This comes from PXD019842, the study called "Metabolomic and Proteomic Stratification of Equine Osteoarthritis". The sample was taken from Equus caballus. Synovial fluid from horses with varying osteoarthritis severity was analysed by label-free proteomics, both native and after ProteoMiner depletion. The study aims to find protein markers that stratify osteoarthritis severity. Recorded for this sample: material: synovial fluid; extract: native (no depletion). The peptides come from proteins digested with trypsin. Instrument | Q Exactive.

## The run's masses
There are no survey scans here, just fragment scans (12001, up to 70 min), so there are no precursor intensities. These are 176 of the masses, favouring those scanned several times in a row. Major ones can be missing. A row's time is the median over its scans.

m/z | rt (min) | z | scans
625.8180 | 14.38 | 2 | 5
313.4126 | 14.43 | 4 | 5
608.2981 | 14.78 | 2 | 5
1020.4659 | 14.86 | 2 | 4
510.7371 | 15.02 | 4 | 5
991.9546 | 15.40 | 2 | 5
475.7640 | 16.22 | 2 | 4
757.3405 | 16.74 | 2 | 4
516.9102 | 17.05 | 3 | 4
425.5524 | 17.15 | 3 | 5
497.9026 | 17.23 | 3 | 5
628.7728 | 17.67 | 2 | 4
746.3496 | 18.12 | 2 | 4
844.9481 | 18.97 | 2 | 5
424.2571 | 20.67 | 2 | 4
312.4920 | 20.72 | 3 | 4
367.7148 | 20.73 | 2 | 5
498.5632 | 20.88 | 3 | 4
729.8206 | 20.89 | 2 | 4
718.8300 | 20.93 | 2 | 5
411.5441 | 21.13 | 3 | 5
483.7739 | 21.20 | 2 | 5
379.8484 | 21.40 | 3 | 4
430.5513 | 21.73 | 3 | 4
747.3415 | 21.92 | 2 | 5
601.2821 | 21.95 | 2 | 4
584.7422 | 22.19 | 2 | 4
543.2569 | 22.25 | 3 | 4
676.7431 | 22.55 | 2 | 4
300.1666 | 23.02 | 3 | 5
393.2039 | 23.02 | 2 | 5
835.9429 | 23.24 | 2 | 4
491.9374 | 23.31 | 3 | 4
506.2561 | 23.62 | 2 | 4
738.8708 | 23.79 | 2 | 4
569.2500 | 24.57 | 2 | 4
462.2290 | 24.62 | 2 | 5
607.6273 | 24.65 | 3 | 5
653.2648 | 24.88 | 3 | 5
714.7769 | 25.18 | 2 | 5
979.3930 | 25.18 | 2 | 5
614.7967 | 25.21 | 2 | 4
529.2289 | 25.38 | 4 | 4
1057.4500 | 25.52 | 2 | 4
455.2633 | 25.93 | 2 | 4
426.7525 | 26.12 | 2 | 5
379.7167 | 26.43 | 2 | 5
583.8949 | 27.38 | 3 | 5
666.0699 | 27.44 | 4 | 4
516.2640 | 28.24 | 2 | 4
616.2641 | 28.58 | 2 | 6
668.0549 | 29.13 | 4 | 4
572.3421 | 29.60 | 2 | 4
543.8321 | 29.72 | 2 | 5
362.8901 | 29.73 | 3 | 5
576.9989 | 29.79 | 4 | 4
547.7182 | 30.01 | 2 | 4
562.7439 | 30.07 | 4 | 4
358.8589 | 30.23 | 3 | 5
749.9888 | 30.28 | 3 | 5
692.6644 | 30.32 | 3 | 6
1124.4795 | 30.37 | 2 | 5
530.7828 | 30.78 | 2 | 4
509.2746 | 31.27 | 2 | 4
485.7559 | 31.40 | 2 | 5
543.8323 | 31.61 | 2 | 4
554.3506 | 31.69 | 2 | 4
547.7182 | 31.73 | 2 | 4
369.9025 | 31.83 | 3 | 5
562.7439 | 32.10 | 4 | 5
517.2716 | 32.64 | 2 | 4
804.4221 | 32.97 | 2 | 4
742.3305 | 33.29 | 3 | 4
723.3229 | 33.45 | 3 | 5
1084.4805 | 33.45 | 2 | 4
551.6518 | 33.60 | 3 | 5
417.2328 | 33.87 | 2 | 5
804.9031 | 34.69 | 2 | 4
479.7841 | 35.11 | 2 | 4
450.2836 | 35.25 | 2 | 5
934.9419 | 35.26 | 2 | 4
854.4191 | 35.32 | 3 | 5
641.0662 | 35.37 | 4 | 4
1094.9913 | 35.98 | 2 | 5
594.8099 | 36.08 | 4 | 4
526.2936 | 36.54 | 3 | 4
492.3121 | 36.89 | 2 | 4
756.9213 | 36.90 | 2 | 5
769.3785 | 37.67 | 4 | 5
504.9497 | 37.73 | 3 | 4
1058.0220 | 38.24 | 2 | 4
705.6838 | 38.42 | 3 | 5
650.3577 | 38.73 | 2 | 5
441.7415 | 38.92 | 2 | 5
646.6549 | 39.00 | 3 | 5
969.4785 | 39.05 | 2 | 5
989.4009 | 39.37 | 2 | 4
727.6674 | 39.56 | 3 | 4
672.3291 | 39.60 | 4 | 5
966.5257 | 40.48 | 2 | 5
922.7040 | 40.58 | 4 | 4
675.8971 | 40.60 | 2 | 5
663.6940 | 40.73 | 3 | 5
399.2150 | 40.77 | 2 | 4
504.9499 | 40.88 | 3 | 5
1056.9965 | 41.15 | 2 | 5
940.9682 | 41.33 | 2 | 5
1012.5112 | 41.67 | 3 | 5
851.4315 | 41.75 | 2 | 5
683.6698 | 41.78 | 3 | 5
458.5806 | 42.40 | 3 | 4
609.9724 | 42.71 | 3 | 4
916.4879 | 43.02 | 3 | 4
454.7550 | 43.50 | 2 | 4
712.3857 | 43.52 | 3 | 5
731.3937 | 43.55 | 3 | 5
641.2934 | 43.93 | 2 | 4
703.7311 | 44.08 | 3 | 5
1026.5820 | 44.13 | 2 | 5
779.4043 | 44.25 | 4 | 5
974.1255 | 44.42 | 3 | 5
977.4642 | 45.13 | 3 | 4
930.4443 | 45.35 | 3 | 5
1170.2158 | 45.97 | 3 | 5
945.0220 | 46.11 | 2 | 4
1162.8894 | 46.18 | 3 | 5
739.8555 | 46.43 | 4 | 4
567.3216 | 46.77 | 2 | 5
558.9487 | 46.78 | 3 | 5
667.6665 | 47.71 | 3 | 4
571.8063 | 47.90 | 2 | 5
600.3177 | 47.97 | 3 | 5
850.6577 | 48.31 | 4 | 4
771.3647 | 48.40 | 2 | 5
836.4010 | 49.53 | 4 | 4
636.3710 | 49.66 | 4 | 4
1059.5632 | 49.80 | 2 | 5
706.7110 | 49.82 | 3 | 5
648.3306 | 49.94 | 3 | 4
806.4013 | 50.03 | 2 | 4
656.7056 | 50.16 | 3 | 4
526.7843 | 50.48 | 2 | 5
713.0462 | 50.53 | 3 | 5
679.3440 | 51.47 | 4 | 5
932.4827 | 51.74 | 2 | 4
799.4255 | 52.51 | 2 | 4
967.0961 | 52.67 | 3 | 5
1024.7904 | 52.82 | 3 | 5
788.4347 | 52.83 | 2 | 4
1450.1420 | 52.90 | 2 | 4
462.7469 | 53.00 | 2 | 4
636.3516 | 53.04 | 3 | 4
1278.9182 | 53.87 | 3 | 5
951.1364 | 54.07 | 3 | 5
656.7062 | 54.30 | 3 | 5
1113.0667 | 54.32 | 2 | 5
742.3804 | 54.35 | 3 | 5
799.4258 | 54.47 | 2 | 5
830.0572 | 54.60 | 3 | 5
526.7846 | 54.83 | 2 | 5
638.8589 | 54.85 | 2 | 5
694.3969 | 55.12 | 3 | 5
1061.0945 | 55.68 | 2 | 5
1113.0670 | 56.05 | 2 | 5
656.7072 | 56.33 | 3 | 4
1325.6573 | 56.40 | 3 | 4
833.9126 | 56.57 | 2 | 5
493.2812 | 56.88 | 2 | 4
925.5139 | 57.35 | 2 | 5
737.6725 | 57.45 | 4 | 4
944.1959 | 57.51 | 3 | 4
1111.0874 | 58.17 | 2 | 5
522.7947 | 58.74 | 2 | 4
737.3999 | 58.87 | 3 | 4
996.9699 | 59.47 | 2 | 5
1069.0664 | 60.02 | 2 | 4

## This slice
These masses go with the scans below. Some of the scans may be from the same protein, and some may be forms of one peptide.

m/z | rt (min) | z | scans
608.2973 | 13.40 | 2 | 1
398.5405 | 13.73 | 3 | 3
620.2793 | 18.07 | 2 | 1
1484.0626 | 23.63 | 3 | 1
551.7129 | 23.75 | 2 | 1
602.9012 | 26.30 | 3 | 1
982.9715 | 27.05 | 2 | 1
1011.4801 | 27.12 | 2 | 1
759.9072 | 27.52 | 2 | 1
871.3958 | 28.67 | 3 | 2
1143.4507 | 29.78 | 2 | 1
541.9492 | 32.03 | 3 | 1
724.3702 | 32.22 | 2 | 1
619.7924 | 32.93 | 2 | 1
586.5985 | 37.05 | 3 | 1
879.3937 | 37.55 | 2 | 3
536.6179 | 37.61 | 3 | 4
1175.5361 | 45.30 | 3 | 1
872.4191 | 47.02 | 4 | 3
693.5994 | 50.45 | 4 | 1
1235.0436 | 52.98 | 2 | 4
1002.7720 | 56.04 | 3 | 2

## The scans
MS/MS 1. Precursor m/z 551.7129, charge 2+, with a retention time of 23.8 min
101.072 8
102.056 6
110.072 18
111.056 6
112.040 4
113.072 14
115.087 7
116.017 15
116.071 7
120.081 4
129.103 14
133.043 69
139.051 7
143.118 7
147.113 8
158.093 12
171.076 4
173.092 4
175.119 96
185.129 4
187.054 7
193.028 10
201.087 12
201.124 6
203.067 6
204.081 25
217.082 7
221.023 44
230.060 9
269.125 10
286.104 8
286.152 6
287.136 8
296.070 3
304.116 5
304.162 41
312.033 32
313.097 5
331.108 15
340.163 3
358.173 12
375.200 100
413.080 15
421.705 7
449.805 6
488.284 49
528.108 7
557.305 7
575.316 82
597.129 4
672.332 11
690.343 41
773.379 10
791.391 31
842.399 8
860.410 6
Peptide: C[Trioxidation]C[Carbamidomethyl]TDSLAER
Reliability: probable, 90%
Source protein: Albumin (ALB, P35747)
Ions assigned: 375.200 y3, 175.119 y1, 575.316 y5, 133.043 imm C(cam), 488.284 y4, 304.162 y2, 690.343 y6, 312.033 b2, 791.391 y7, 413.080 b3, 158.093 y1-NH3, 201.087 int AE, 358.173 y3-NH3, 672.332 y6-H2O, 773.379 y7-H2O, 287.136 y2-NH3, 286.104 int TDS-H2O, 217.082 int TD, 528.108 b4, 557.305 y5-H2O, 102.056 imm E, 286.152 y2-H2O, 203.067 int DS, 201.124 int SL, 304.116 int TDS, 185.129 int LA, 597.129 b5-H2O, 173.092 int AE-CO

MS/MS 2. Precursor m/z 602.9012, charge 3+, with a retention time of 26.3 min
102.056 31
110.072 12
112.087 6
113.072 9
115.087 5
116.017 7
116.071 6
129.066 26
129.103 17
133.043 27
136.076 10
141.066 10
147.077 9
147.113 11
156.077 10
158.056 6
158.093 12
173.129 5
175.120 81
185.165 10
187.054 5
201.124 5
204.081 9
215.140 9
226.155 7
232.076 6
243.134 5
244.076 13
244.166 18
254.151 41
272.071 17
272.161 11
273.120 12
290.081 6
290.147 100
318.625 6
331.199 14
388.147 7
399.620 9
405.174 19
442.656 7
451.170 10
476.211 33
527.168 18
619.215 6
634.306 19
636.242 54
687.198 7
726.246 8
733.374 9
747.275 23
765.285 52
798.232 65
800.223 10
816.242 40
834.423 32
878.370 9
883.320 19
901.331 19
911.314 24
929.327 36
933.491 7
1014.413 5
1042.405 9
Peptide: EC[Carbamidomethyl]C[Carbamidomethyl]H[Carbamidomethyl]GDLLEC[Carbamidomethyl]ADDR
Reliability: uncertain, 55%
Lower-ranked matches: EC[Carbamidomethyl]C[Carbamidomethyl]HGD[Carbamidomethyl]LLEC[Carbamidomethyl]ADDR, outside chance, 15%; anything else, outside chance, 30%
Source protein: Albumin (ALB, P35747), if the peptide is right
Ions assigned (top candidate): 290.147 y2, 175.120 y1, 798.232 b6-H2O, 636.242 y5, 765.285 y6, 816.242 b6, 929.327 b7, 476.211 y4, 102.056 a1, 133.043 imm C(cam), 911.314 b7-H2O, 747.275 y6-H2O, 901.331 a7, 405.174 y3, 527.168 int C[Carbamidomethyl]H[Carbamidomethyl]GD, 272.071 b2-H2O, 158.093 y1-NH3, 110.072 imm H, 273.120 y2-NH3, 215.140 int LE-CO, 1042.405 b8, 399.620 b6-H2O^2+, 204.081 int C[Carbamidomethyl]A-CO, 878.370 y7, 388.147 y3-NH3, 232.076 int C[Carbamidomethyl]A, 290.081 b2, 619.215 y5-NH3, 112.087 imm R-NH3, 318.625 y5^2+, 243.134 int LE, 1014.413 a8

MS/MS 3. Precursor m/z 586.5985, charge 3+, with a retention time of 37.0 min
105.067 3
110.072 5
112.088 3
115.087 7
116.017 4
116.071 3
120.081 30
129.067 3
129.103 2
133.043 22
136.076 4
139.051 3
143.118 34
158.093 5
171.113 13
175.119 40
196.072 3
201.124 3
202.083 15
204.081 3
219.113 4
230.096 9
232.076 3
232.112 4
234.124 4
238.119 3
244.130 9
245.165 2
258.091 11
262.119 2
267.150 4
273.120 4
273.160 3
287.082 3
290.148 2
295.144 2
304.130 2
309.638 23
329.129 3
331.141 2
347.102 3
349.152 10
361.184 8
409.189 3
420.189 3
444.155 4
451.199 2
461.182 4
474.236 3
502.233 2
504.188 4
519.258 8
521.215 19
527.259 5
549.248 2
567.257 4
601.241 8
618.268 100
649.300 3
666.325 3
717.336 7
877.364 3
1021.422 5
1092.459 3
Peptide: AVSNFFAGSC[Carbamidomethyl]VPC[Carbamidomethyl]ADR
Reliability: secure, 99%
Source protein: Serotransferrin (TF, P27425)
Ions assigned: 618.268 y5, 175.119 y1, 143.118 a2, 120.081 imm F, 309.638 y5^2+, 133.043 imm C(cam), 521.215 y4, 202.083 int SN, 171.113 b2, 258.091 int PC[Carbamidomethyl], 349.152 int SNF, 230.096 int PC[Carbamidomethyl]-CO, 361.184 y3, 519.258 b5, 601.241 y5-NH3, 717.336 y6, 1021.422 y9, 158.093 y1-NH3, 273.120 y2-NH3, 504.188 y4-NH3, 267.150 int FF-CO, 444.155 int PC[Carbamidomethyl]AD, 219.113 int FA, 234.124 int NF-CO, 112.088 imm R-NH3, 329.129 int PC[Carbamidomethyl]A, 877.364 y7, 1092.459 y10, 204.081 int C[Carbamidomethyl]A-CO, 347.102 int C[Carbamidomethyl]AD, 666.325 b6, 409.189 int NFF, 232.076 int C[Carbamidomethyl]A, 129.067 int AG, 649.300 b6-NH3, 290.148 y2, 295.144 int FF, 502.233 b5-NH3, 331.141 int SNF-H2O, 262.119 int NF

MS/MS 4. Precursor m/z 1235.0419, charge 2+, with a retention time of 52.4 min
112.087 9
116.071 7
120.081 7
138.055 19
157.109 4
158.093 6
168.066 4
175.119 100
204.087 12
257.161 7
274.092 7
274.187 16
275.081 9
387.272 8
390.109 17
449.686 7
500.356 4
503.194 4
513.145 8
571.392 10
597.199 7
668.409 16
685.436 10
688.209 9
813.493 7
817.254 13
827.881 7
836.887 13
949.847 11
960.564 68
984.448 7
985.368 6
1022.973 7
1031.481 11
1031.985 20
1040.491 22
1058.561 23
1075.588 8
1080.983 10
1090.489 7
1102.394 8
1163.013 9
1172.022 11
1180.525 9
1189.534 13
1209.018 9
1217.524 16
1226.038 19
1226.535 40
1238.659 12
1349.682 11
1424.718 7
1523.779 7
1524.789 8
Peptide: NC[Carbamidomethyl]DLFEEVGEYDFQNALIVR with a calcium ion in place of two protons (+37.947 Da); the site is not settled
Reliability: probable, 90%
Source protein: Albumin (ALB, P35747)
Ions assigned: 175.119 y1, 960.564 y8, 1226.535 p-NH3^2+, 1058.561 y9-NH3, 1040.491 y17^2+, 1031.985 y17-NH3^2+, 1226.038 p-H2O^2+, 390.109 b3, 668.409 y6-NH3, 274.187 y2, 817.254 b6, 1238.659 y10, 1349.682 y11-H2O, 1031.481 y17-H2O^2+, 685.436 y6, 571.392 y5, 112.087 imm R-NH3, 275.081 b2, 1524.789 y13 isotope, 1075.588 y9, 387.272 y3, 1102.394 b9, 1424.718 y12, 120.081 imm F, 813.493 y7, 257.161 y2-NH3, 1523.779 y13, 158.093 y1-NH3, 500.356 y4, 503.194 b4, 157.109 y1-H2O

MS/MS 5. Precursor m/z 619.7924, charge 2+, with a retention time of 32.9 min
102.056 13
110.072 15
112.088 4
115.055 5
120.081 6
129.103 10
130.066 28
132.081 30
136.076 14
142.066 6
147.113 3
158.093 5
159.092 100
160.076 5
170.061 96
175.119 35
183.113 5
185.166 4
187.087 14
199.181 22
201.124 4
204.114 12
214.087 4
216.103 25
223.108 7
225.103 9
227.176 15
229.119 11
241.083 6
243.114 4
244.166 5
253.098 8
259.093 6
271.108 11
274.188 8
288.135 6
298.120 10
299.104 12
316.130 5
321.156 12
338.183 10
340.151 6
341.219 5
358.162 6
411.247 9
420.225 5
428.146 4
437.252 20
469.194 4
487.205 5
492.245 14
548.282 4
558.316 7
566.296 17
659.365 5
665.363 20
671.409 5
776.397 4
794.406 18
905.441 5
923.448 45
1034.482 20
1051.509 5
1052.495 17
Peptide: WQ[Deamidated]EEVEVYR
Reliability: secure, 99%
Source protein: Apolipoprotein A-I (APOA1, A0A9L0RR06)
Ions assigned: 159.092 imm W, 923.448 y7, 175.119 y1, 437.252 y3, 1034.482 y8-H2O, 665.363 y5, 794.406 y6, 1052.495 y8, 566.296 y4, 136.076 imm Y, 102.056 imm E, 321.156 y2-NH3, 299.104 b2-NH3, 229.119 int EV, 298.120 b2-H2O, 338.183 y2, 288.135 a2, 259.093 int Q[Deamidated]E, 241.083 int Q[Deamidated]E-H2O, 358.162 int EEV, 340.151 int EEV-H2O, 158.093 y1-NH3, 316.130 b2, 420.225 y3-NH3, 905.441 y7-H2O, 487.205 int Q[Deamidated]EEV, 776.397 y6-H2O, 201.124 int EV-CO, 428.146 b3-NH3, 112.088 imm R-NH3, 548.282 y4-H2O

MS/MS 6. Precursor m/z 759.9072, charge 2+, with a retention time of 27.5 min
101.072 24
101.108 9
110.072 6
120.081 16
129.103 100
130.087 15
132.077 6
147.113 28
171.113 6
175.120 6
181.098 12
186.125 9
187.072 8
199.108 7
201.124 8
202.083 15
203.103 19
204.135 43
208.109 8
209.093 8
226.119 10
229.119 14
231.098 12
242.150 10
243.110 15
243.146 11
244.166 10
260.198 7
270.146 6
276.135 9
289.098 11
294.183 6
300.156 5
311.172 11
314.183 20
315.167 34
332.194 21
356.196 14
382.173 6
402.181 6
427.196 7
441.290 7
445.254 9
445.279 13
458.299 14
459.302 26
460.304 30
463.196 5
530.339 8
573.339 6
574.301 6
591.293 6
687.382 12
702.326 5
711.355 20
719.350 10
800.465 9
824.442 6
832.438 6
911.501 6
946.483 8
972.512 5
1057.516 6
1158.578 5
Peptide: KNSNFQLNQLQGK
Reliability: secure, 99%
Source protein: Serotransferrin (TF, P27425)
Ions assigned: 129.103 y1-H2O, 204.135 y2, 315.167 y3-NH3, 147.113 y1, 101.072 imm Q, 332.194 y3, 314.183 y3-H2O, 120.081 imm F, 130.087 y1-NH3, 356.196 int QLN, 445.279 y4, 687.382 y6, 243.146 b2, 226.119 b2-NH3, 719.350 b6, 186.125 y2-H2O, 800.465 y7, 101.108 a1, 946.483 b8, 427.196 b4-NH3, 832.438 b7, 1057.516 b9-NH3, 573.339 y5, 591.293 b5, 911.501 y8-NH3, 463.196 int NSNF, 702.326 b6-NH3

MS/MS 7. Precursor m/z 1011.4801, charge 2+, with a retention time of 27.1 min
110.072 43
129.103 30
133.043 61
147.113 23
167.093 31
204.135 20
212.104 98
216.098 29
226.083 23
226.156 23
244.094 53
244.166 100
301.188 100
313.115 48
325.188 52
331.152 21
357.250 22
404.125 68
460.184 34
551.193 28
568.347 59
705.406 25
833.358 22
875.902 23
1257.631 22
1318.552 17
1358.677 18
Peptide: NEC[Carbamidomethyl]FLTH[Carbamidomethyl]KDDHPNLPK
Reliability: uncertain, 40%
Lower-ranked matches: NEC[Carbamidomethyl]FLTHK[Carbamidomethyl]DDHPNLPK, outside chance, 15%; NEC[Carbamidomethyl]FLTHKD[Carbamidomethyl]DHPNLPK, outside chance, 10%; NEC[Carbamidomethyl]FLTHKDD[Carbamidomethyl]HPNLPK, outside chance, 10%; anything else, outside chance, 25%
Source protein: Albumin (ALB, P35747), if the peptide is right
Ions assigned (top candidate): 244.166 y2, 212.104 int PN, 404.125 b3, 133.043 imm C(cam), 568.347 y5, 244.094 b2, 325.188 int PNL, 110.072 imm H, 129.103 y1-H2O, 216.098 a2, 551.193 b4, 705.406 y6, 226.083 b2-H2O, 226.156 y2-H2O, 147.113 y1, 1257.631 y10, 357.250 y3, 833.358 b13^2+, 1358.677 y11

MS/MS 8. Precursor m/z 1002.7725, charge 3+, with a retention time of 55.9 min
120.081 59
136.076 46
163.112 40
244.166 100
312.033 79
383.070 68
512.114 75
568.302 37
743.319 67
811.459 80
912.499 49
Peptide: C[Trioxidation]C[Carbamidomethyl]AEADPPAC[Carbamidomethyl]YATVFDQFTPLVEEPK
Reliability: uncertain, 40%
Lower-ranked matches: anything else, uncertain, 60%
Source protein: a variant or close relative of Albumin (ALB, P35747), if the peptide is right
Ions assigned: 244.166 y2, 811.459 y7, 312.033 b2, 512.114 b4, 383.070 b3, 120.081 imm F, 912.499 y8, 136.076 imm Y, 568.302 int PLVEE

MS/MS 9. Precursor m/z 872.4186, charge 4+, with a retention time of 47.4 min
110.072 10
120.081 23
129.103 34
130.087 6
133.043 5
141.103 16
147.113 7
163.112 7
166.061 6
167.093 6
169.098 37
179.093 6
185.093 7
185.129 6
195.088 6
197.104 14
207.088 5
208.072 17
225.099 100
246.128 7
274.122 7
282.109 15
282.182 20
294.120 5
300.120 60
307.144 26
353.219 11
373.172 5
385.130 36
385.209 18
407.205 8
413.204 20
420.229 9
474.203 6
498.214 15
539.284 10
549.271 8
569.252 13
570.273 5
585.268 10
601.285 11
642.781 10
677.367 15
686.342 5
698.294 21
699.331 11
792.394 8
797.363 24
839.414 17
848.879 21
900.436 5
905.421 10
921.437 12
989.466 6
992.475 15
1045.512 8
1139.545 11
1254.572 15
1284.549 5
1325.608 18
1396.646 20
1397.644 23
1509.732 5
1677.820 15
Peptide: SHC[Carbamidomethyl]IAEVKEDDLPSDLPALAADFAEDKEIC[Carbamidomethyl]K
Reliability: secure, 99%
Source protein: Albumin (ALB, P35747)
Ions assigned: 225.099 b2, 300.120 int PSD, 169.098 int PA, 385.130 b3, 129.103 y1-H2O, 307.144 y2, 797.363 b7, 1397.644 b12, 120.081 imm F, 698.294 b6, 848.879 b15^2+, 282.182 int LPA, 413.204 int DLPS, 1396.646 y12, 1325.608 y11, 839.414 y15^2+, 141.103 int PA-CO, 677.367 y5, 992.475 y8, 1677.820 y15, 282.109 int PSD-H2O, 1254.572 y10, 498.214 b4, 197.104 a2, 569.252 b5, 921.437 y7, 353.219 int PALA, 1139.545 y9, 110.072 imm H, 905.421 b16^2+, 642.781 b11^2+, 539.284 int PALAAD, 585.268 b10^2+, 420.229 y3, 792.394 y6, 549.271 y4, 1045.512 y19^2+, 274.122 int C[Carbamidomethyl]I, 246.128 int C[Carbamidomethyl]I-CO, 147.113 y1, 185.093 int PS, 185.129 int IA, 130.087 y1-NH3, 989.466 b18^2+, 474.203 int C[Carbamidomethyl]IAE, 133.043 imm C(cam), 373.172 int KED, 1284.549 b11, 1509.732 y13, 207.088 b2-H2O, 570.273 y9^2+

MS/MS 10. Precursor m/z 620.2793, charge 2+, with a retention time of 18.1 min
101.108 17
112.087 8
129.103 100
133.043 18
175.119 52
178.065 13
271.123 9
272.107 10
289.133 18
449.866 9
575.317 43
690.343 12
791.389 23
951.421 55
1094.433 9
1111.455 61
Compared with scan 1, this peptide measures about 137.13 Da heavier. The peaks in common include that scan's y1, y5, y6 and y7.
Peptide: KC[Carbamidomethyl]C[Carbamidomethyl]TDSLAER
Reliability: secure, 99%
Source protein: Albumin (ALB, P35747)
Ions assigned: 1111.455 y9, 951.421 y8, 175.119 y1, 575.317 y5, 791.389 y7, 133.043 imm C(cam), 289.133 b2, 101.108 a1, 690.343 y6, 272.107 b2-NH3, 271.123 b2-H2O, 1094.433 y9-NH3, 112.087 imm R-NH3

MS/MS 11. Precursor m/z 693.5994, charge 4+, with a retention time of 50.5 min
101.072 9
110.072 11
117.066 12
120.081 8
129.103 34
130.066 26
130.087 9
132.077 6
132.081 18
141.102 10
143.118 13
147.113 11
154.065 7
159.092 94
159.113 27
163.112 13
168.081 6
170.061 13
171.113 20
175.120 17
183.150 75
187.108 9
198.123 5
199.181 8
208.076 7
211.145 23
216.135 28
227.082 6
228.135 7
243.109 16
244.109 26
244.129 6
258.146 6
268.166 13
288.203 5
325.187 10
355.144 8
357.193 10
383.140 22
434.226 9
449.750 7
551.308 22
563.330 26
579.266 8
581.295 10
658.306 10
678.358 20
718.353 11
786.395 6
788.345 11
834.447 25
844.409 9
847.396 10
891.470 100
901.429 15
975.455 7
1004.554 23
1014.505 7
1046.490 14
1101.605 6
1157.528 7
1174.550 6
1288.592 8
Peptide: [Carbamidomethyl]-SVDGKEDLIWGLLNQAQEHFGTEK
Reliability: outside chance, 35%
Lower-ranked matches: SVDGK[Carbamidomethyl]EDLIWGLLNQAQEHFGTEK, outside chance, 15%; SVDGKE[Carbamidomethyl]DLIWGLLNQAQEHFGTEK, outside chance, 10%; SVDGKED[Carbamidomethyl]LIWGLLNQAQEHFGTEK, outside chance, 5%; anything else, outside chance, 35%
Source protein: Serotransferrin (TF, P27425), if the peptide is right
Ions assigned (top candidate): 159.092 imm W, 129.103 y1-H2O, 216.135 a2, 901.429 b8, 1046.490 y9, 117.066 a1, 110.072 imm H, 718.353 y6, 147.113 y1, 788.345 b7, 581.295 y5, 357.193 int IWG, 847.396 y7, 434.226 y4, 130.087 y1-NH3, 101.072 imm Q, 1288.592 y11, 120.081 imm F, 579.266 y10-NH3^2+, 1157.528 y10-NH3, 975.455 y8, 1014.505 b9, 786.395 y14^2+, 244.129 b2, 258.146 y2-H2O, 1174.550 y10

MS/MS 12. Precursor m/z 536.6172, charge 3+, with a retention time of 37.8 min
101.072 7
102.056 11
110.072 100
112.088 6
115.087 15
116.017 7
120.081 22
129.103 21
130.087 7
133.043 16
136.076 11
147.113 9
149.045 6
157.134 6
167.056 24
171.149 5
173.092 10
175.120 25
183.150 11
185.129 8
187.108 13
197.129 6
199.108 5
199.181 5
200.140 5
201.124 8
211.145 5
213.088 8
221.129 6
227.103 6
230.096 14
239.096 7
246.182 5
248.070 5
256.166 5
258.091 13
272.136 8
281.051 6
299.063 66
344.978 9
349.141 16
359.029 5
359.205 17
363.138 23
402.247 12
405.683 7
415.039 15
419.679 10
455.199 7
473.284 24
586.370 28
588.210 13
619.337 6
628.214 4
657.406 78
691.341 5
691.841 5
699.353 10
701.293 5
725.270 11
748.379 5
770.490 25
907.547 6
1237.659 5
Peptide: LPC[Carbamidomethyl]SENHLALALNR
Reliability: secure, 99%
Source protein: Albumin (ALB, P35747)
Ions assigned: 110.072 imm H, 657.406 y6, 586.370 y5, 175.120 y1, 770.490 y7, 473.284 y4, 133.043 imm C(cam), 230.096 int PC[Carbamidomethyl]-CO, 258.091 int PC[Carbamidomethyl], 588.210 int PC[Carbamidomethyl]SEN, 402.247 y3, 183.150 a2, 725.270 int PC[Carbamidomethyl]SENH, 102.056 imm E, 699.353 y12^2+, 419.679 b7^2+, 272.136 y2-NH3, 185.129 int LA, 112.088 imm R-NH3, 907.547 y8, 157.134 int LA-CO, 619.337 y11^2+, 211.145 b2, 701.293 b6, 256.166 int ALA, 248.070 int C[Carbamidomethyl]S, 1237.659 y11

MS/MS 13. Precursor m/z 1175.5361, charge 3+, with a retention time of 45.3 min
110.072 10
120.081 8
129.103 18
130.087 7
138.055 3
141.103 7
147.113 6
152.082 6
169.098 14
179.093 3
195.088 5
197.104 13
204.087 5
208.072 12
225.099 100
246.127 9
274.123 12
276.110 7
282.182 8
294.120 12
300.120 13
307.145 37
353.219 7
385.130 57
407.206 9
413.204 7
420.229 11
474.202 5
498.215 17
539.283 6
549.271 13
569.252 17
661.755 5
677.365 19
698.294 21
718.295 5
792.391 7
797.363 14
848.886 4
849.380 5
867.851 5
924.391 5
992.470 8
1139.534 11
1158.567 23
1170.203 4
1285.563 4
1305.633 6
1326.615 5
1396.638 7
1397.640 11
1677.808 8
Relative to scan 9, the neutral mass is about 37.94 Da heavier. Recurring here: scan 9's y3, y4, y5, y6, y8, y9, y12 and y15. Moved by the same mass, divided by the ion's charge: that scan's b11^2+ to 661.755, b15^2+ to 867.851, b16^2+ to 924.391.
Peptide: SHC[Carbamidomethyl]IAEVKEDDLPSDLPALAADFAEDKEIC[Carbamidomethyl]K, carrying a calcium ion in place of two protons (+37.947 Da) at an undetermined site
Reliability: probable, 90%
Source protein: Albumin (ALB, P35747)
Ions assigned: 225.099 b2, 385.130 b3, 307.145 y2, 698.294 b6, 677.365 y5, 129.103 y1-H2O, 569.252 b5, 498.215 b4, 797.363 b7, 169.098 int PA, 549.271 y4, 300.120 int PSD, 197.104 a2, 274.123 int C[Carbamidomethyl]I, 1397.640 y12 isotope, 1139.534 y9, 420.229 y3, 110.072 imm H, 246.127 int C[Carbamidomethyl]I-CO, 120.081 imm F, 992.470 y8, 1677.808 y15, 282.182 int LPA, 141.103 int PA-CO, 413.204 int DLPS, 130.087 y1-NH3, 353.219 int PALA, 792.391 y6, 1396.638 y12, 147.113 y1, 539.283 int PALAAD, 661.755 b11^2+, 867.851 b15^2+, 718.295 b12^2+, 474.202 int C[Carbamidomethyl]IAE, 924.391 b16^2+

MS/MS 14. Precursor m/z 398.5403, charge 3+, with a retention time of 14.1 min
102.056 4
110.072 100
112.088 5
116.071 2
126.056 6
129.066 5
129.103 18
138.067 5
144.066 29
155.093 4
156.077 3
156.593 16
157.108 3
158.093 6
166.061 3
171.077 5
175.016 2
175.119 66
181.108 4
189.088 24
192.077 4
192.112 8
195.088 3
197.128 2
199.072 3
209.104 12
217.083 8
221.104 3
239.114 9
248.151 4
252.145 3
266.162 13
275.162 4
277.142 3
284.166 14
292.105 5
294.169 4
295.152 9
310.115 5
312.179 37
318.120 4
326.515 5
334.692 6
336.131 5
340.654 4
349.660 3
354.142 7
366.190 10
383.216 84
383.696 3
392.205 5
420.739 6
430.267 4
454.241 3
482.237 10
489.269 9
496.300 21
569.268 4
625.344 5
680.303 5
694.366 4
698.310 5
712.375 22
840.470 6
Peptide: DTHKSEIAHR
Reliability: secure, 99%
Source protein: Albumin (ALB, P35747)
Ions assigned: 110.072 imm H, 383.216 y3, 175.119 y1, 312.179 y2, 189.088 a2, 712.375 y6, 496.300 y4, 156.593 y2^2+, 266.162 int HK, 209.104 int AH, 482.237 b4, 366.190 y3-NH3, 295.152 y2-NH3, 239.114 int TH, 489.269 y8^2+, 192.112 y3^2+, 217.083 b2, 354.142 b3, 840.470 y7, 158.093 y1-NH3, 420.739 y7^2+, 625.344 y5, 680.303 b6-H2O, 698.310 b6, 336.131 b3-H2O, 326.515 y8^3+, 112.088 imm R-NH3, 102.056 imm E, 569.268 b5, 340.654 b6-H2O^2+, 181.108 int AH-CO, 294.169 y2-H2O, 694.366 y6-H2O, 454.241 a4, 349.660 b6^2+, 199.072 b2-H2O, 221.104 int TH-H2O, 157.108 y1-H2O

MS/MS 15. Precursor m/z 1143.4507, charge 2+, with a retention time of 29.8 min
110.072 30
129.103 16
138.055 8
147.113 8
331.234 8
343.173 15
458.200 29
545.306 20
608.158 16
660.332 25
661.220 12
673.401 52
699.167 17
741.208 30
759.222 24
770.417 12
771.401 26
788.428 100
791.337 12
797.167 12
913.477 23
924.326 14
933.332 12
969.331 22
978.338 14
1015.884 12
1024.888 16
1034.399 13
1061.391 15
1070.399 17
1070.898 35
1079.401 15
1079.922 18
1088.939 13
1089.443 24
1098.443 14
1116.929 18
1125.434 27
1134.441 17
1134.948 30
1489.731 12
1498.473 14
Peptide: EC[Carbamidomethyl]C[Carbamidomethyl]HGDLLEC[Carbamidomethyl]ADDRADLAK and a calcium ion in place of two protons (+37.947 Da), position not fixed by the fragments
Reliability: uncertain, 40%
Lower-ranked matches: anything else, uncertain, 60%
Source protein: Albumin (ALB, P35747), if the peptide is right
Ions assigned: 788.428 y7, 673.401 y6, 1070.898 b18^2+ isotope, 110.072 imm H, 1134.948 p-NH3^2+, 458.200 int ADDR, 771.401 y7-NH3, 969.331 b16-H2O^2+, 1134.441 p-H2O^2+, 1070.399 b18^2+, 129.103 y1-H2O, 343.173 int DRA, 1061.391 b18-H2O^2+, 1498.473 b12, 978.338 b16^2+, 797.167 b6, 770.417 y7-H2O, 1489.731 y13, 147.113 y1, 331.234 y3

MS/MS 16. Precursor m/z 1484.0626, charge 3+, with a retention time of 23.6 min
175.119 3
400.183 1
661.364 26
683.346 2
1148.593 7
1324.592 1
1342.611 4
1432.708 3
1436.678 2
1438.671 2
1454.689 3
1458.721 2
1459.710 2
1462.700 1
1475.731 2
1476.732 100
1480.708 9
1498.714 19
Peptide: DLNLTQDAYKPRLYTSPTWSASITAASQAFSQYGYNTYR isolated at M+1
Reliability: uncertain, 55%
Lower-ranked matches: anything else, uncertain, 45%
Source protein: Galectin-3-binding protein (LGALS3BP, A0A3Q2I8H8), if the peptide is right
Ions assigned: 1476.732 b27^2+, 175.119 y1

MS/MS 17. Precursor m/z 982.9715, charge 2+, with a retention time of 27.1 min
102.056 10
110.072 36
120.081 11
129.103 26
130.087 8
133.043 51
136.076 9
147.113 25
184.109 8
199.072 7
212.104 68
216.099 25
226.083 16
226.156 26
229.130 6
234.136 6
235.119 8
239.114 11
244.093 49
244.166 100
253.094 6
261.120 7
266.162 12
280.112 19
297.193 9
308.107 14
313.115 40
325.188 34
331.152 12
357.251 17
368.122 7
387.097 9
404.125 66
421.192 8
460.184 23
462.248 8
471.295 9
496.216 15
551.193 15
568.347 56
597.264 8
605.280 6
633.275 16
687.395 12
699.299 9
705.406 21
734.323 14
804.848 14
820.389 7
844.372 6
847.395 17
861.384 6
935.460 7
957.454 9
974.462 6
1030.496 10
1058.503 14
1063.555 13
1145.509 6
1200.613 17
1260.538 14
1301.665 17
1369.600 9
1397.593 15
Peptide: NEC[Carbamidomethyl]FLTHKDDHPNLPK
Reliability: secure, 99%
Source protein: Albumin (ALB, P35747)
Ions assigned: 244.166 y2, 212.104 int PN, 404.125 b3, 568.347 y5, 133.043 imm C(cam), 244.093 b2, 110.072 imm H, 325.188 int PNL, 129.103 y1-H2O, 226.156 y2-H2O, 147.113 y1, 216.099 a2, 705.406 y6, 280.112 int C[Carbamidomethyl]F-CO, 1200.613 y10, 1301.665 y11, 357.251 y3, 226.083 b2-H2O, 1397.593 b11, 496.216 int HKDD, 551.193 b4, 308.107 int C[Carbamidomethyl]F, 1260.538 b10, 804.848 b13^2+, 1063.555 y9, 266.162 int HK, 120.081 imm F, 239.114 int TH, 102.056 imm E, 471.295 y4, 387.097 b3-NH3, 1369.600 a11, 699.299 b11^2+, 421.192 int C[Carbamidomethyl]FL, 184.109 int PN-CO, 130.087 y1-NH3, 235.119 int HP, 462.248 int HPNL, 935.460 y8, 368.122 int DDH, 974.462 p-NH3^2+, 1145.509 b9, 861.384 b14^2+, 253.094 int DH

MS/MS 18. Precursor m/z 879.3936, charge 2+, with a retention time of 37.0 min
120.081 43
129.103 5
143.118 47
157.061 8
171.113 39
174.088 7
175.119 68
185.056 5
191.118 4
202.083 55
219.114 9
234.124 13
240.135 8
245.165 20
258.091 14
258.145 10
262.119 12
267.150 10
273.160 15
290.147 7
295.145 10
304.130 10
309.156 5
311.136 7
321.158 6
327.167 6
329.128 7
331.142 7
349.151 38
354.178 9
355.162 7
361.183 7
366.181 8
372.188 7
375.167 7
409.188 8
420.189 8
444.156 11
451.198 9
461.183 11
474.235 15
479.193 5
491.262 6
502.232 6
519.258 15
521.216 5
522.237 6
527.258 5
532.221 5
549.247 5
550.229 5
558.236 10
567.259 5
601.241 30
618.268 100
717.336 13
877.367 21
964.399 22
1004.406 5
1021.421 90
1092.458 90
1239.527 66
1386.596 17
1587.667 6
The same neutral mass as scan 3, in a different charge state and at about the same time. Recurring here: scan 3's y2, y3, y4, y5, y6, y7, y9 and y10.
Peptide: AVSNFFAGSC[Carbamidomethyl]VPC[Carbamidomethyl]ADR
Reliability: secure, 99%
Source protein: Serotransferrin (TF, P27425)
Ions assigned: 618.268 y5, 1021.421 y9, 1092.458 y10, 175.119 y1, 1239.527 y11, 202.083 int SN, 143.118 a2, 120.081 imm F, 171.113 b2, 349.151 int SNF, 601.241 y5-NH3, 964.399 y8, 877.367 y7, 1386.596 y12, 519.258 b5, 258.091 int PC[Carbamidomethyl], 234.124 int NF-CO, 717.336 y6, 262.119 int NF, 444.156 int PC[Carbamidomethyl]AD, 295.145 int FF, 267.150 int FF-CO, 258.145 b3, 354.178 b4-H2O, 219.114 int FA, 240.135 b3-H2O, 366.181 int FFA, 409.188 int NFF, 361.183 y3, 329.128 int PC[Carbamidomethyl]A, 331.142 int SNF-H2O, 372.188 b4, 174.088 int SN-CO, 355.162 b4-NH3, 290.147 y2, 502.232 b5-NH3, 491.262 a5, 1587.667 y14, 521.216 y4, 191.118 int FA-CO

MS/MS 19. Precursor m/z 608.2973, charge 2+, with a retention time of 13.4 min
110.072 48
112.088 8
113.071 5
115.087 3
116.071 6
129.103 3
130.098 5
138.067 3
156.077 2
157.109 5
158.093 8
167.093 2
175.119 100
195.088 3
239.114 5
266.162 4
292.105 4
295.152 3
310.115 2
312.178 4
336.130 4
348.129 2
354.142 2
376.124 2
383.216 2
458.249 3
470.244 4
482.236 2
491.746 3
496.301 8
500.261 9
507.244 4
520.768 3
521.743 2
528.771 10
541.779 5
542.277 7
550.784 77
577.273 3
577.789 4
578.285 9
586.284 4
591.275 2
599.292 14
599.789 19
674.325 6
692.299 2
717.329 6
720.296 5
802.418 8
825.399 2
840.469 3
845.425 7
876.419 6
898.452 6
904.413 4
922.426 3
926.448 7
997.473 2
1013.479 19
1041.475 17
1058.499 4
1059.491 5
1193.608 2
Relative to scan 14, the neutral mass is about 21.98 Da heavier. The peaks in common include scan 14's b3, b4, y1, y2, y3 and y4. Shifted by that mass, divided by the ion's charge: that scan's b6 to 720.296, y8^2+ to 500.261.
Peptide: DTHKSEIAHR plus a sodium ion in place of a proton (+21.982 Da), site not determined
Reliability: probable, 90%
Source protein: Albumin (ALB, P35747)
Ions assigned: 175.119 y1, 550.784 y9^2+, 110.072 imm H, 599.789 p-NH3^2+, 1013.479 a9, 1041.475 b9, 599.292 p-H2O^2+, 500.261 y8^2+, 158.093 y1-NH3, 112.088 imm R-NH3, 496.301 y4, 845.425 y7-NH3, 876.419 a8, 717.329 y6-NH3, 239.114 int TH, 157.109 y1-H2O, 720.296 b6, 541.779 y9-H2O^2+, 266.162 int HK, 904.413 b8, 312.178 y2, 336.130 b3-H2O, 491.746 y8-NH3^2+, 295.152 y2-NH3, 482.236 b4, 383.216 y3, 692.299 a6, 354.142 b3

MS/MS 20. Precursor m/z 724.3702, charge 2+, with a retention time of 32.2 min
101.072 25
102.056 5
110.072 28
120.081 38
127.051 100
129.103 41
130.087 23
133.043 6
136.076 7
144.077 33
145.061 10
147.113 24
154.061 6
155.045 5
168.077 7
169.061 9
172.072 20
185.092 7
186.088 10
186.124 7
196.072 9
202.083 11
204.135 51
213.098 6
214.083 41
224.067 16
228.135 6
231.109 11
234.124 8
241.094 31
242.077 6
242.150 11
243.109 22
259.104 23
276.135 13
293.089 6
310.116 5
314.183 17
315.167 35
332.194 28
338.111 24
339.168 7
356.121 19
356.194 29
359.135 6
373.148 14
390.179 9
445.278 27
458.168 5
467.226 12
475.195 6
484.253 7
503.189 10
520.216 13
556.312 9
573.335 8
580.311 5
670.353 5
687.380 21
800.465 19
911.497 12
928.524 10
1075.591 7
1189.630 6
Relative to scan 6, the neutral mass is about 71.07 Da lighter. The peaks in common include that scan's y1, y2, y3, y4, y5, y6 and y7. Shifted by that mass: that scan's b2 to 172.072 (b1 here), b5 to 520.216 (b4 here).
Peptide: [Carbamidomethyl]-NSNFQLNQLQGK
Reliability: favoured, 80%
Lower-ranked matches: anything else, outside chance, 20%
Source protein: Serotransferrin (TF, P27425), if the peptide is right
Ions assigned: 204.135 y2, 129.103 y1-H2O, 120.081 imm F, 315.167 y3-NH3, 144.077 a1, 241.094 b2-H2O, 356.194 int QLN, 332.194 y3, 445.278 y4, 101.072 imm Q, 147.113 y1, 130.087 y1-NH3, 259.104 b2, 243.109 int NQ, 687.380 y6, 172.072 b1, 800.465 y7, 356.121 b3-NH3, 314.183 y3-H2O, 373.148 b3, 520.216 b4, 276.135 int FQ, 911.497 y8-NH3, 231.109 a2, 202.083 int SN, 242.150 int QL, 503.189 b4-NH3, 928.524 y8, 186.088 int QG, 556.312 y5-NH3, 390.179 int NFQ, 573.335 y5, 186.124 y2-H2O, 484.253 int QLNQ, 1075.591 y9, 1189.630 y10, 228.135 int LN, 242.077 b2-NH3, 670.353 y6-NH3

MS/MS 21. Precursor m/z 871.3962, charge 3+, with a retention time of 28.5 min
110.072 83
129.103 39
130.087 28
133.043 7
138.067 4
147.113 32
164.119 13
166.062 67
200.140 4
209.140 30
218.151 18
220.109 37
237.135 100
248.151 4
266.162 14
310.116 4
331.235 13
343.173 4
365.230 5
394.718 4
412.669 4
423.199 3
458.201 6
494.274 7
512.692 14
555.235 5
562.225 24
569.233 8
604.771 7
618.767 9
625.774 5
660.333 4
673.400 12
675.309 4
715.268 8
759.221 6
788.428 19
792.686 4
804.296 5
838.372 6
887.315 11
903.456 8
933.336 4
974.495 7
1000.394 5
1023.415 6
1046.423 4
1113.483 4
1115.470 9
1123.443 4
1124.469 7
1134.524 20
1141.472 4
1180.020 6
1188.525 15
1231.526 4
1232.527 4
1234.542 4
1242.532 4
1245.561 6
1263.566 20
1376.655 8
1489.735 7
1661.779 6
Peptide: VHKEC[Carbamidomethyl]C[Carbamidomethyl]HGDLLEC[Carbamidomethyl]ADDRADLAK
Reliability: secure, 99%
Source protein: Albumin (ALB, P35747)
Ions assigned: 237.135 b2, 110.072 imm H, 129.103 y1-H2O, 147.113 y1, 209.140 a2, 130.087 y1-NH3, 562.225 b9^2+, 1263.566 y11, 1134.524 y10, 788.428 y7, 218.151 y2, 1188.525 y20^2+, 266.162 int HK, 331.235 y3, 673.400 y6, 618.767 b10^2+, 1115.470 y19-H2O^2+, 903.456 y8, 1376.655 y12, 974.495 y9, 494.274 b4, 133.043 imm C(cam), 1124.469 y19^2+, 1489.735 y13, 1661.779 y15, 838.372 y21^3+, 458.201 int ADDR, 1245.561 y11-H2O, 1180.020 y20-NH3^2+, 555.235 int HKEC[Carbamidomethyl], 365.230 b3, 394.718 y7^2+, 1141.472 b19^2+, 675.309 b11^2+, 200.140 y2-H2O, 792.686 y20^3+, 343.173 int DRA, 310.116 int HGD, 1123.443 b9, 423.199 int HGDL

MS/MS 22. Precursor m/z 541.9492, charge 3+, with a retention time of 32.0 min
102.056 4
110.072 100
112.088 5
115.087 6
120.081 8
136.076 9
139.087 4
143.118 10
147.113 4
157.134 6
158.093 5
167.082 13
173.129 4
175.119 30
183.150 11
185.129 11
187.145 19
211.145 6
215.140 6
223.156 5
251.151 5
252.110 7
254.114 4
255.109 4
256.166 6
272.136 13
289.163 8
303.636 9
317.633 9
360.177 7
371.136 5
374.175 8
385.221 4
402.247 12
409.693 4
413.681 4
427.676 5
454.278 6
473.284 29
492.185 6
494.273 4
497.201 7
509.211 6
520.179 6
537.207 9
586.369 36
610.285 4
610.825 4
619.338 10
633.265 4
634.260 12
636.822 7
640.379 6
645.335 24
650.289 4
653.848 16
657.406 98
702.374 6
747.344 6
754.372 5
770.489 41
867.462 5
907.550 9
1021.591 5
Compared with scan 12, the neutral mass is about 16.00 Da heavier. Recurring here: scan 12's y1, y3, y4, y5, y6, y7, y8 and y11^2+. Moved by the same mass, divided by the ion's charge: scan 12's b7^2+ to 427.676.
Peptide: LP[Oxidation]C[Carbamidomethyl]SENHLALALNR
Reliability: favoured, 70%
Lower-ranked matches: anything else, outside chance, 30%
Source protein: Albumin (ALB, P35747), if the peptide is right
Ions assigned: 110.072 imm H, 657.406 y6, 770.489 y7, 586.369 y5, 175.119 y1, 473.284 y4, 272.136 y2-NH3, 402.247 y3, 185.129 int LA, 619.338 y11^2+, 907.550 y8, 289.163 y2, 252.110 int NH, 256.166 int ALA, 157.134 int LA-CO, 454.278 y8^2+, 640.379 y6-NH3, 427.676 b7^2+, 1021.591 y9, 158.093 y1-NH3, 251.151 int HL, 223.156 int HL-CO, 112.088 imm R-NH3, 102.056 imm E, 385.221 y3-NH3, 610.825 y11-NH3^2+

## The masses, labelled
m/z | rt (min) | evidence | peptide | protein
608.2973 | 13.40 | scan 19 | DTHKSEIAHR and a sodium ion in place of a proton (+21.982 Da), position not fixed by the fragments | ALB
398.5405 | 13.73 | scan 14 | DTHKSEIAHR | ALB
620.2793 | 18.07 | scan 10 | KC[Carbamidomethyl]C[Carbamidomethyl]TDSLAER | ALB
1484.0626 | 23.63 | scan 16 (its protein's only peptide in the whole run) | DLNLTQDAYKPRLYTSPTWSASITAASQAFSQYGYNTYR isolated at M+1 (uncertain) | LGALS3BP, if the peptide is right (rests on one peptide)
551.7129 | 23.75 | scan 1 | C[Trioxidation]C[Carbamidomethyl]TDSLAER | ALB
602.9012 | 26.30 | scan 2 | EC[Carbamidomethyl]C[Carbamidomethyl]H[Carbamidomethyl]GDLLEC[Carbamidomethyl]ADDR (uncertain) | ALB, if the peptide is right
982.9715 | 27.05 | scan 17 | NEC[Carbamidomethyl]FLTHKDDHPNLPK | ALB
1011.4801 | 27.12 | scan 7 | NEC[Carbamidomethyl]FLTH[Carbamidomethyl]KDDHPNLPK (only a guess) | ALB, if the peptide is right
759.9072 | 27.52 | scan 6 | KNSNFQLNQLQGK | TF
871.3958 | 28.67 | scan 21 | VHKEC[Carbamidomethyl]C[Carbamidomethyl]HGDLLEC[Carbamidomethyl]ADDRADLAK | ALB
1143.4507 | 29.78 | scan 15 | EC[Carbamidomethyl]C[Carbamidomethyl]HGDLLEC[Carbamidomethyl]ADDRADLAK with a calcium ion in place of two protons (+37.947 Da) (unlocalised) (only a guess) | ALB, if the peptide is right
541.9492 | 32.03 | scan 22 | LP[Oxidation]C[Carbamidomethyl]SENHLALALNR (uncertain) | ALB, if the peptide is right
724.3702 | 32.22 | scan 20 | [Carbamidomethyl]-NSNFQLNQLQGK (uncertain) | TF, if the peptide is right
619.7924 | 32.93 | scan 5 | WQ[Deamidated]EEVEVYR | APOA1
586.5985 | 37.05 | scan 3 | AVSNFFAGSC[Carbamidomethyl]VPC[Carbamidomethyl]ADR | TF
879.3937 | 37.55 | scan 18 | AVSNFFAGSC[Carbamidomethyl]VPC[Carbamidomethyl]ADR | TF
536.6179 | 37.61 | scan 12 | LPC[Carbamidomethyl]SENHLALALNR | ALB
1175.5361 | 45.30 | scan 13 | SHC[Carbamidomethyl]IAEVKEDDLPSDLPALAADFAEDKEIC[Carbamidomethyl]K + a calcium ion in place of two protons (+37.947 Da) (site open) | ALB
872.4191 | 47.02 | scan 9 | SHC[Carbamidomethyl]IAEVKEDDLPSDLPALAADFAEDKEIC[Carbamidomethyl]K | ALB
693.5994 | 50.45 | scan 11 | [Carbamidomethyl]-SVDGKEDLIWGLLNQAQEHFGTEK (only a guess) | TF, if the peptide is right
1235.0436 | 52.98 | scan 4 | NC[Carbamidomethyl]DLFEEVGEYDFQNALIVR and a calcium ion in place of two protons (+37.947 Da), position not fixed by the fragments | ALB
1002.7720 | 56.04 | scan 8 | C[Trioxidation]C[Carbamidomethyl]AEADPPAC[Carbamidomethyl]YATVFDQFTPLVEEPK (only a guess) | a variant or close relative of ALB, if the peptide is right

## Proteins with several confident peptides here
- Scans 1, 4, 9, 10, 12, 13, 14, 17, 19 and 21: 8 peptides of Albumin (ALB, P35747). These scans cover residues 25-34, 123-138, 264-285, 310-340, 414-433, 469-482 and 498-507 of its 607 residues. Scans 2, 7, 8, 15 and 22 may belong here too.
- Scans 3, 6 and 18: 2 peptides of Serotransferrin (TF, P27425). These scans cover residues 119-131 and 165-180 of its 706 residues. Scans 11 and 20 may belong here too.